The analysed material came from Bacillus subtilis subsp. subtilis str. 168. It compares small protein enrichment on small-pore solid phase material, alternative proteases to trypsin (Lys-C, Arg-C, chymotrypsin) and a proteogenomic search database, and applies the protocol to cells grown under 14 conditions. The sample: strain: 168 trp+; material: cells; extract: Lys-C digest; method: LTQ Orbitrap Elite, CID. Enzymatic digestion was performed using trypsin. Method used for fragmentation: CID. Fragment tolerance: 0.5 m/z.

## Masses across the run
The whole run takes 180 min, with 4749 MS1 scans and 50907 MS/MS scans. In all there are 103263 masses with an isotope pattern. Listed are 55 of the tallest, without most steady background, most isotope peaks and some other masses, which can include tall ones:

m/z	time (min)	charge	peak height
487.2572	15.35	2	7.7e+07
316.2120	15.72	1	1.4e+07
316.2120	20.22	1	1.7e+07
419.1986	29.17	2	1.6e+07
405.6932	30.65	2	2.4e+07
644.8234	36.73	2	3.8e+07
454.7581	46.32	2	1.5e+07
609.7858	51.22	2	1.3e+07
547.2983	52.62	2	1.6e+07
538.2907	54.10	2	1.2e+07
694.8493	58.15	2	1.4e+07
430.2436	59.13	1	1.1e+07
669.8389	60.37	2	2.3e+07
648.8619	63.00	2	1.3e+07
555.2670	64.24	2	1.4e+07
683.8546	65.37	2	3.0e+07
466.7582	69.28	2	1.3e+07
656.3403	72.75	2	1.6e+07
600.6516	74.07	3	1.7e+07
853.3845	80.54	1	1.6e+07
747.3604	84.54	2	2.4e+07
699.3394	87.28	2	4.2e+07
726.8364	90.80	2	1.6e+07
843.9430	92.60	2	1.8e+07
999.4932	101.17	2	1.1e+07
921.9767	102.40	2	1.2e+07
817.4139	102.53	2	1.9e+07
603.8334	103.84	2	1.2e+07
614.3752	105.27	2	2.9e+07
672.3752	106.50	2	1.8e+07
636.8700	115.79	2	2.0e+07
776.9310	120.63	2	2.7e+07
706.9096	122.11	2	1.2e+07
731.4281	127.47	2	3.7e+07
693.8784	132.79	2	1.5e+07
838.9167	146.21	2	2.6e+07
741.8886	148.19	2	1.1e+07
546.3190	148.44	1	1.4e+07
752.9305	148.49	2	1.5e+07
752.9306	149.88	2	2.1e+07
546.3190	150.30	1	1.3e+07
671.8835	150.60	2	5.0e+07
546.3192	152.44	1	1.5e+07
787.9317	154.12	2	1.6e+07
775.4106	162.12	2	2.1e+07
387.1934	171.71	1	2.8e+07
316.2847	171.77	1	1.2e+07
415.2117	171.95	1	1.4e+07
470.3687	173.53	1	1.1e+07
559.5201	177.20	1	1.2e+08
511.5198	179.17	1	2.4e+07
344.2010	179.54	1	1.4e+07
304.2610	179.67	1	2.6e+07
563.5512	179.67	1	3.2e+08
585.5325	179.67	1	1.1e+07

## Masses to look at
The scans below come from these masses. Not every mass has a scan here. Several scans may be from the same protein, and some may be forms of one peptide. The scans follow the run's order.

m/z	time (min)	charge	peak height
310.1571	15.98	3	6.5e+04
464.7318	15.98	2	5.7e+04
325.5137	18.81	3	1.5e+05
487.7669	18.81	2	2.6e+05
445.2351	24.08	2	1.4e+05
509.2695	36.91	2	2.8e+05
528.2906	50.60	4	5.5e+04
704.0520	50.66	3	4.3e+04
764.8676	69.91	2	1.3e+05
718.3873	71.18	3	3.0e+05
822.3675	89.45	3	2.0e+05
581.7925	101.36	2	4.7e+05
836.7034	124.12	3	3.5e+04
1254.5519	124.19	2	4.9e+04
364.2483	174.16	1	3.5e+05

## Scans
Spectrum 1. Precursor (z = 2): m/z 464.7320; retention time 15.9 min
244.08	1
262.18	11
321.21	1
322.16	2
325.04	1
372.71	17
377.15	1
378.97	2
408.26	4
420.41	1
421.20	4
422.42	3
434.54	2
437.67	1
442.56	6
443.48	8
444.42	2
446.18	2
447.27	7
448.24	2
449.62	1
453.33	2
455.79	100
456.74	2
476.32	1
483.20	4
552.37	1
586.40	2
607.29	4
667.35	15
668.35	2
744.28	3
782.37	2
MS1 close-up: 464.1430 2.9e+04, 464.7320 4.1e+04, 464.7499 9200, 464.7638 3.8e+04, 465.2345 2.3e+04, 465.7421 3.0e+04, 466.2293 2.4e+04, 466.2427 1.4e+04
Peak identities: 262.18: y2; 377.15: y3; 607.29: y5; 744.28: y6; 372.71: y6++; 408.26: y7++; 322.16: b3; 453.33: b4; 667.35: b6; 782.37: b7; 455.79: prec-H2O++; 668.35: b6 isotope
Candidate: LAHMVDDK (near certain)
Protein: DNA-directed RNA polymerase subunit beta (rpoB, P37870)

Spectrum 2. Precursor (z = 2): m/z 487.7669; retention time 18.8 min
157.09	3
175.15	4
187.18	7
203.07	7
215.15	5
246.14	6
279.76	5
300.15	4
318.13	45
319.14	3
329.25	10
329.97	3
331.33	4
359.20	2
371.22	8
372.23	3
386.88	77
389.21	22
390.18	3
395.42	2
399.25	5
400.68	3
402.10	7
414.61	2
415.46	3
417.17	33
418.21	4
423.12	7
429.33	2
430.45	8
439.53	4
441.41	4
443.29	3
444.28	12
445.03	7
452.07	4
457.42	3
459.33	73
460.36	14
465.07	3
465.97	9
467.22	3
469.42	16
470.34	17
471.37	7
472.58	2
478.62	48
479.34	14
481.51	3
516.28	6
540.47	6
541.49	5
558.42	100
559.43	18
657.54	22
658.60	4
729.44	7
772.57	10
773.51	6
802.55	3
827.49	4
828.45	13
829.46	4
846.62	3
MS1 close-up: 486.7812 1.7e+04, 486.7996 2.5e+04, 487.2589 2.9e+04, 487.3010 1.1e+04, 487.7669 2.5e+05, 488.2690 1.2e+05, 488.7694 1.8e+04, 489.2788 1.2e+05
Peak identities: 246.14: y2; 459.33: y4; 558.42: y5; 279.76: y5++; 657.54: y6; 329.25: y6++; 772.57: y7; 386.88: y7++; 444.28: y8++; 203.07: b2; 318.13: b3; 417.17: b4; 516.28: b5; 729.44: b7; 828.45: b8; 300.15: b3-H2O; 399.25: b4-H2O; 175.15: a2; 389.21: a4; 478.62: prec-H2O++; 418.21: b4 isotope; 460.36: y4 isotope; 559.43: y5 isotope; 658.60: y6 isotope; 773.51: y7 isotope; 829.46: b8 isotope
Candidate: SDDVVGRVK (near certain)
Protein: DNA-directed RNA polymerase subunit beta (rpoB, P37870)

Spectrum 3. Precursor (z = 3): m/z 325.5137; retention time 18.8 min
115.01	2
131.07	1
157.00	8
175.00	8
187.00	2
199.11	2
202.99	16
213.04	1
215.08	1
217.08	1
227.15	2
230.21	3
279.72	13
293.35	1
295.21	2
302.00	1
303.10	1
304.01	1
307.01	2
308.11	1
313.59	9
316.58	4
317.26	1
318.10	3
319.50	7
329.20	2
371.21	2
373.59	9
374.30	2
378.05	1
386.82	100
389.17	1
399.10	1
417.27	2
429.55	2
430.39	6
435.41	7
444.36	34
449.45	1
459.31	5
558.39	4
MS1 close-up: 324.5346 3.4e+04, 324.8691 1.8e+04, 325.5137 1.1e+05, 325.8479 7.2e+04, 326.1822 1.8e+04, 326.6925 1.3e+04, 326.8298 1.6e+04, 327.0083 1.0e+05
The same neutral mass as scan 2, in a different charge state and at about the same time. Recurring here: that scan's b2, b3, y4, y5, y5++, y7++ and y8++.
Peak identities: 459.31: y4; 230.21: y4++; 558.39: y5; 279.72: y5++; 386.82: y7++; 444.36: y8++; 202.99: b2; 318.10: b3; 435.41: y8-H2O++; 175.00: a2
Candidate: SDDVVGRVK (near certain)
Protein: DNA-directed RNA polymerase subunit beta (rpoB, P37870)

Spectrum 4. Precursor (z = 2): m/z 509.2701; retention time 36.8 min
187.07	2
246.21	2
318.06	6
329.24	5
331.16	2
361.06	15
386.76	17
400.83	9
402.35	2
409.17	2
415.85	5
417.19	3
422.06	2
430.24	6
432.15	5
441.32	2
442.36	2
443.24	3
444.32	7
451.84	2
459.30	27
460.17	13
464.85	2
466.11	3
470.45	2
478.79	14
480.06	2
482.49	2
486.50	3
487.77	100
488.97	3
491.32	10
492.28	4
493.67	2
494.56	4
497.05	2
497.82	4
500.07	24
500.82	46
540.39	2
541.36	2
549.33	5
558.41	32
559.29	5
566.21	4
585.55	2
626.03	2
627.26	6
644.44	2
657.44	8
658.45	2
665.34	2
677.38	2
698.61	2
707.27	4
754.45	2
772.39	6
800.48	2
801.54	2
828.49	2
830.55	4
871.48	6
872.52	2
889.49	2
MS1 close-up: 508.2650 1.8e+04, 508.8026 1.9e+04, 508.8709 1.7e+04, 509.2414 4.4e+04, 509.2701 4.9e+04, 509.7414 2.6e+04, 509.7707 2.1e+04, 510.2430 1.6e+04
Against scan 3, the neutral mass is about 43.01 Da heavier. Recurring here: scan 3's y4, y5 and y8++. Moved by the same mass: scan 3's b3 to 361.06.
Peak identities: 246.21: y2; 459.30: y4; 558.41: y5; 657.44: y6; 329.24: y6++; 444.32: y8++; 361.06: b3; 460.17: b4; 559.29: b5; 871.48: b8; 441.32: y4-H2O; 432.15: a4; 386.76: y7++ or b7++; 500.07: prec-H2O++; 658.45: y6 isotope; 872.52: b8 isotope
Candidate: (carb)-SDDVVGRVK (very likely)
Protein: DNA-directed RNA polymerase subunit beta (rpoB, P37870)

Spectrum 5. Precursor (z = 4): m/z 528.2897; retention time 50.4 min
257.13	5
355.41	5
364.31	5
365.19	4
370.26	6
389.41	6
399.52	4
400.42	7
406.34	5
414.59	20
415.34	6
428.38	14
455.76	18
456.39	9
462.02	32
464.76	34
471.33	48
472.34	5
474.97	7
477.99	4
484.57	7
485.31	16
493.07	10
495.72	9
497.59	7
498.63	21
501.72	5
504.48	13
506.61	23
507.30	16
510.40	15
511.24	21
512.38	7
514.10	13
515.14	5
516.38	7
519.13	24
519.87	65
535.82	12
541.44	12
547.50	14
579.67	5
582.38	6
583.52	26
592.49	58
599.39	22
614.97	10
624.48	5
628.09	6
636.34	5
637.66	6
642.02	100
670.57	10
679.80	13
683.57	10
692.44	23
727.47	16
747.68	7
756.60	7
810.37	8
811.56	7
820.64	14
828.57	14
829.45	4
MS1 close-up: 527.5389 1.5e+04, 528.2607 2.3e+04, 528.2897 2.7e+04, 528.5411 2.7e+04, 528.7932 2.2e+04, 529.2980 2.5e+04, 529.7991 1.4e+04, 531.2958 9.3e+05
Peak identities: 471.33: y5; 599.39: y6; 727.47: y7; 828.57: y8; 535.82: b10++; 592.49: b11++; 642.02: b12++; 692.44: b13++; 462.02: b13+++; 756.60: b14++; 582.38: y6-NH3; 583.52: b11-H2O++; 683.57: b13-H2O++; 820.64: b15++ or b8; 472.34: y5 isotope; 829.45: y8 isotope
Candidate: LHARSTGPYSLVTQQPLGGK (near certain)
Protein: DNA-directed RNA polymerase subunit beta (rpoB, P37870)

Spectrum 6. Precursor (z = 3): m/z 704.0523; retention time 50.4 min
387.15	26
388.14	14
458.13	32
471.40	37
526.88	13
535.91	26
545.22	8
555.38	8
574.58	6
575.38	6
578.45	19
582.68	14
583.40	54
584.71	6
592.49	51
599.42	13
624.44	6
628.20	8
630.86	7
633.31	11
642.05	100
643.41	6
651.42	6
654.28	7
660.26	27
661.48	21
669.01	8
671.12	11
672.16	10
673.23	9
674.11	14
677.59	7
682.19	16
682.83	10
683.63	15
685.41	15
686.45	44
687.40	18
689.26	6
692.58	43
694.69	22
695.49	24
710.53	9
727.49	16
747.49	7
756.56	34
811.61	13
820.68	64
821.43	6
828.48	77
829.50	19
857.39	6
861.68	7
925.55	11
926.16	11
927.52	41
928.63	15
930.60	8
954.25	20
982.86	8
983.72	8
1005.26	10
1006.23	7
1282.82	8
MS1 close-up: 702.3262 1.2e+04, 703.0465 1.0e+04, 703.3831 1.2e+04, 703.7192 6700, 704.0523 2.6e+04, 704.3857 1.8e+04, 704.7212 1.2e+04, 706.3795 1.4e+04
Same neutral mass as scan 5, at another charge and at about the same time. Shared peaks include scan 5's b11++, b12++, b13++, b14++, y5, y6, y7 and y8.
Peak identities: 471.40: y5; 599.42: y6; 727.49: y7; 828.48: y8; 927.52: y9; 694.69: y13++; 930.60: y18++; 983.72: b9; 535.91: b10++; 592.49: b11++; 1282.82: b12; 642.05: b12++; 692.58: b13++; 756.56: b14++; 820.68: b15++; 925.55: b17++; 954.25: b18++; 982.86: b19++; 710.53: y7-NH3; 555.38: y11-H2O++; 685.41: y13-H2O++; 526.88: b10-H2O++; 583.40: b11-H2O++; 683.63: b13-H2O++; 747.49: b14-H2O++; 695.49: a7; 829.50: y8 isotope; 928.63: y9 isotope
Candidate: LHARSTGPYSLVTQQPLGGK (near certain)
Protein: DNA-directed RNA polymerase subunit beta (rpoB, P37870)

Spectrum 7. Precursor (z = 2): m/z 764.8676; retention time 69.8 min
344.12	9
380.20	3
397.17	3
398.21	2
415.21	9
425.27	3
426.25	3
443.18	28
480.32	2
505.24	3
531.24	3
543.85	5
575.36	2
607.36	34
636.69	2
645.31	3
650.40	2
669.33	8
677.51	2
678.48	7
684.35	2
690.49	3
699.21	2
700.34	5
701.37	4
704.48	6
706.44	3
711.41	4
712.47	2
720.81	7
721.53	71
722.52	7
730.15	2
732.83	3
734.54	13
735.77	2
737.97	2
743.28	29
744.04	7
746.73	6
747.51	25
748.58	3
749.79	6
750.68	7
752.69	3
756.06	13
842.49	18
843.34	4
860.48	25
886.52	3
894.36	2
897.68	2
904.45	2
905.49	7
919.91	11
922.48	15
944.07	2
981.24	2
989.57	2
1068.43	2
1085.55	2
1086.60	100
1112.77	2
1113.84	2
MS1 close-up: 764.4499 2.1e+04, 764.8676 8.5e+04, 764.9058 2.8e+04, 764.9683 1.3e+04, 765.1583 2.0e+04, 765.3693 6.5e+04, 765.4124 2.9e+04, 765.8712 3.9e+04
Peak identities: 607.36: y5; 706.44: y6; 860.48: y8; 989.57: y9; 1086.60: y10; 543.85: y10++; 344.12: b3; 443.18: b4; 669.33: b6; 922.48: b9; 842.49: y8-H2O; 425.27: b4-H2O; 426.25: b4-NH3; 904.45: b9-H2O; 905.49: b9-NH3; 415.21: a4; 756.06: prec-H2O++; 843.34: y8-H2O isotope
Candidate: (cam)-GDNVPEPGVPESFK (likely)
Protein: DNA-directed RNA polymerase subunit beta (rpoB, P37870), if the peptide is right

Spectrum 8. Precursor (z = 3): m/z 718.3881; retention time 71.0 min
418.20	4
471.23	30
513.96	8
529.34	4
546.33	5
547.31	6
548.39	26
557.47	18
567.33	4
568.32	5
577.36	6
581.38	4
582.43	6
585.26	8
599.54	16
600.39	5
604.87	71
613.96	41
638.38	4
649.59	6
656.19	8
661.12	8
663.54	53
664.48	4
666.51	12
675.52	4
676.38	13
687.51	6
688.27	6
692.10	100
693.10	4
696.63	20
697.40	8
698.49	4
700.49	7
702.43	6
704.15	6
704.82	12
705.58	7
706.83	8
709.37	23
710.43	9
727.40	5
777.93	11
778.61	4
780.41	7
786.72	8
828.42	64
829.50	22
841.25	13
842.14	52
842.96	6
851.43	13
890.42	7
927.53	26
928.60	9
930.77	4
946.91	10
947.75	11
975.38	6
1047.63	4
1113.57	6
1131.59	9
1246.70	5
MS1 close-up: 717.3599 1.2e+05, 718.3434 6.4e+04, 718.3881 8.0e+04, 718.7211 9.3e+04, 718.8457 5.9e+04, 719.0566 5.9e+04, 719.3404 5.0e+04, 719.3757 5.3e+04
Compared with scan 6, the neutral mass is about 43.01 Da heavier. Shared peaks include scan 6's y5, y6, y7, y8 and y9. Shifted by that mass, divided by the ion's charge: that scan's b10++ to 557.47, b11++ to 613.96, b12++ to 663.54, b14++ to 777.93, b15++ to 842.14.
Peak identities: 471.23: y5; 599.54: y6; 727.40: y7; 828.42: y8; 927.53: y9; 666.51: y19+++; 709.37: b6; 1113.57: b10; 557.47: b10++; 613.96: b11++; 663.54: b12++; 777.93: b14++; 842.14: b15++; 890.42: b16++; 946.91: b17++; 581.38: y6-H2O; 548.39: b10-H2O++; 604.87: b11-H2O++; 704.82: b13-H2O++; 600.39: y6 isotope; 710.43: b6 isotope; 829.50: y8 isotope; 928.60: y9 isotope
Candidate: (carb)-LHARSTGPYSLVTQQPLGGK (likely)
Protein: DNA-directed RNA polymerase subunit beta (rpoB, P37870), if the peptide is right

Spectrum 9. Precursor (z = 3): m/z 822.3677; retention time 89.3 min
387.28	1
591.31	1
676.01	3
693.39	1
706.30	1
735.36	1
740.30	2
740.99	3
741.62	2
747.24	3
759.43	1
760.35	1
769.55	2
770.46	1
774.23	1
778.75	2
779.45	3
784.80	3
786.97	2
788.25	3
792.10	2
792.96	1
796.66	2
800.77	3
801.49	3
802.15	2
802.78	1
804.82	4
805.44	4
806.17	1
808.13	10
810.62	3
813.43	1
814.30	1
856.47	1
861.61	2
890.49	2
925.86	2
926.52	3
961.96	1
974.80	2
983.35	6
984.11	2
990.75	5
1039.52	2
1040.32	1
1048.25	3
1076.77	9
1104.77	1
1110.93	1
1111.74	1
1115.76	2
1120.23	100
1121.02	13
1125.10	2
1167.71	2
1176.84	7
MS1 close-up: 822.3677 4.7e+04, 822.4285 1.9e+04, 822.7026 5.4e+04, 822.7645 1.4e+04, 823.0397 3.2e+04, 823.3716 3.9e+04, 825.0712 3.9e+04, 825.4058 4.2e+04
Peak identities: 676.01: y11++; 861.61: y14++; 990.75: y16++; 1048.25: y17++; 1076.77: y18++; 1120.23: y19++; 1176.84: y20++
Candidate: ILSGDEEEIEMRDLEDEEDAK (near certain)
Protein: DNA-directed RNA polymerase subunit beta (rpoB, P37870)

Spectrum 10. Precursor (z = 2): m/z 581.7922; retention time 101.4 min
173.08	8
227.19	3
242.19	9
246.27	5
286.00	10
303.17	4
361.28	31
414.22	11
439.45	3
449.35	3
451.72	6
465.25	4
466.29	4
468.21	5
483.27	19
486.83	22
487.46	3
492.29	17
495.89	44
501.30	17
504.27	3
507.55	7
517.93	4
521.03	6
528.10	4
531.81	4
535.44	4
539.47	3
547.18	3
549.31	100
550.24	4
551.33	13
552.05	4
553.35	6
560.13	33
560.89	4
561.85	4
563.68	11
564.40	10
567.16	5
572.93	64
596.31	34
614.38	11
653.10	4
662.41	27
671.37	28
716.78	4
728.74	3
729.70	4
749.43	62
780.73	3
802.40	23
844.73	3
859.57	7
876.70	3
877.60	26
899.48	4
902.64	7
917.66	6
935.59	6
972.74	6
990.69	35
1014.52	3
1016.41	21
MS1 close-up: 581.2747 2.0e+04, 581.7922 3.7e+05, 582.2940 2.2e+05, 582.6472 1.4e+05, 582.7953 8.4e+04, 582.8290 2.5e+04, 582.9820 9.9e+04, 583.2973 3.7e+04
Peak identities: 246.27: y2; 361.28: y3; 492.29: y4; 549.31: y5; 662.41: y6; 749.43: y7; 877.60: y8; 990.69: y9; 495.89: y9++; 173.08: b1; 286.00: b2; 414.22: b3; 501.30: b4; 614.38: b5; 671.37: b6; 802.40: b7; 1016.41: b9; 859.57: y8-H2O; 486.83: y9-H2O++; 483.27: b4-H2O; 596.31: b5-H2O; 899.48: b8-H2O; 572.93: prec-H2O++; 550.24: y5 isotope
Candidate: (carb)-ELQSLGMDVK (very likely)
Protein: DNA-directed RNA polymerase subunit beta (rpoB, P37870)

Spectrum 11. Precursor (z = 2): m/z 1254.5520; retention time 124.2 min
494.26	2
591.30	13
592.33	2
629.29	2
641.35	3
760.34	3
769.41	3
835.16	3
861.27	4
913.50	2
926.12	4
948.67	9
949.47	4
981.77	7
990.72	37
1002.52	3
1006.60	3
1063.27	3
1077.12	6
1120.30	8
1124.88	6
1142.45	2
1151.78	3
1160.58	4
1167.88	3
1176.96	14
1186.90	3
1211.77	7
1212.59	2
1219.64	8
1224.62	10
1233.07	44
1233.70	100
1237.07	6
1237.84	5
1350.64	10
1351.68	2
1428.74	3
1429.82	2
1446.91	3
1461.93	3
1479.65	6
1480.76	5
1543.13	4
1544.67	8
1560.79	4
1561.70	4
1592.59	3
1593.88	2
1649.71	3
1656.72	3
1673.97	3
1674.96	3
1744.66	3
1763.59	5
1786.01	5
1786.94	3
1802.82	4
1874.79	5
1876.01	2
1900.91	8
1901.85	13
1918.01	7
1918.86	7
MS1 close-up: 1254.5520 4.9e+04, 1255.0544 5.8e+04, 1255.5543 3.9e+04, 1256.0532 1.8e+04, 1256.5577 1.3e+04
Relative to scan 9, the neutral mass is about 43.01 Da heavier. Shared peaks include that scan's y16++, y19++ and y20++.
Peak identities: 591.30: y5; 948.67: y8; 1219.64: y10; 1350.64: y11; 1479.65: y12; 926.12: y15++; 990.72: y16++; 1120.30: y19++; 1176.96: y20++; 1560.79: b13; 1673.97: b14; 1802.82: b15; 1918.01: b16; 641.35: b6-NH3; 769.41: b7-H2O; 1428.74: b12-NH3; 1656.72: b14-NH3; 1900.91: b16-NH3; 592.33: y5 isotope; 949.47: y8 isotope; 1351.68: y11 isotope; 1429.82: b12-NH3 isotope; 1480.76: y12 isotope; 1561.70: b13 isotope; 1674.96: b14 isotope; 1918.86: b16 isotope
Candidate: (carb)-ILSGDEEEIEMRDLEDEEDAK (very likely)
Protein: DNA-directed RNA polymerase subunit beta (rpoB, P37870)

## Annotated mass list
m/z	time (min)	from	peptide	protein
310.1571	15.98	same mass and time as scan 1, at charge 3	LAHMVDDK	rpoB
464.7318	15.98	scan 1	LAHMVDDK	rpoB
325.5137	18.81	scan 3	SDDVVGRVK	rpoB
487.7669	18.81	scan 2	SDDVVGRVK	rpoB
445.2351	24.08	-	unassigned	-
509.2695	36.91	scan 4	(carb)-SDDVVGRVK	rpoB
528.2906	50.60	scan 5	LHARSTGPYSLVTQQPLGGK	rpoB
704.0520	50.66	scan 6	LHARSTGPYSLVTQQPLGGK	rpoB
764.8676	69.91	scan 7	(cam)-GDNVPEPGVPESFK (uncertain)	rpoB, if the peptide is right
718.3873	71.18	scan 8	(carb)-LHARSTGPYSLVTQQPLGGK (uncertain)	rpoB, if the peptide is right
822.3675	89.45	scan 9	ILSGDEEEIEMRDLEDEEDAK	rpoB
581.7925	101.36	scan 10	(carb)-ELQSLGMDVK	rpoB
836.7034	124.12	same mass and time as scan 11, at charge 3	(carb)-ILSGDEEEIEMRDLEDEEDAK	rpoB
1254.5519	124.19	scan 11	(carb)-ILSGDEEEIEMRDLEDEEDAK	rpoB
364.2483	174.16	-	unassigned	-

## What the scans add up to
- Scans 1, 2, 3, 4, 5, 6, 9, 10 and 11: 5 peptides of DNA-directed RNA polymerase subunit beta (rpoB, P37870). These scans cover residues 1040-1067, 1100-1108 and 1134-1164 of its 1193 residues. Scans 7 and 8 may belong here too.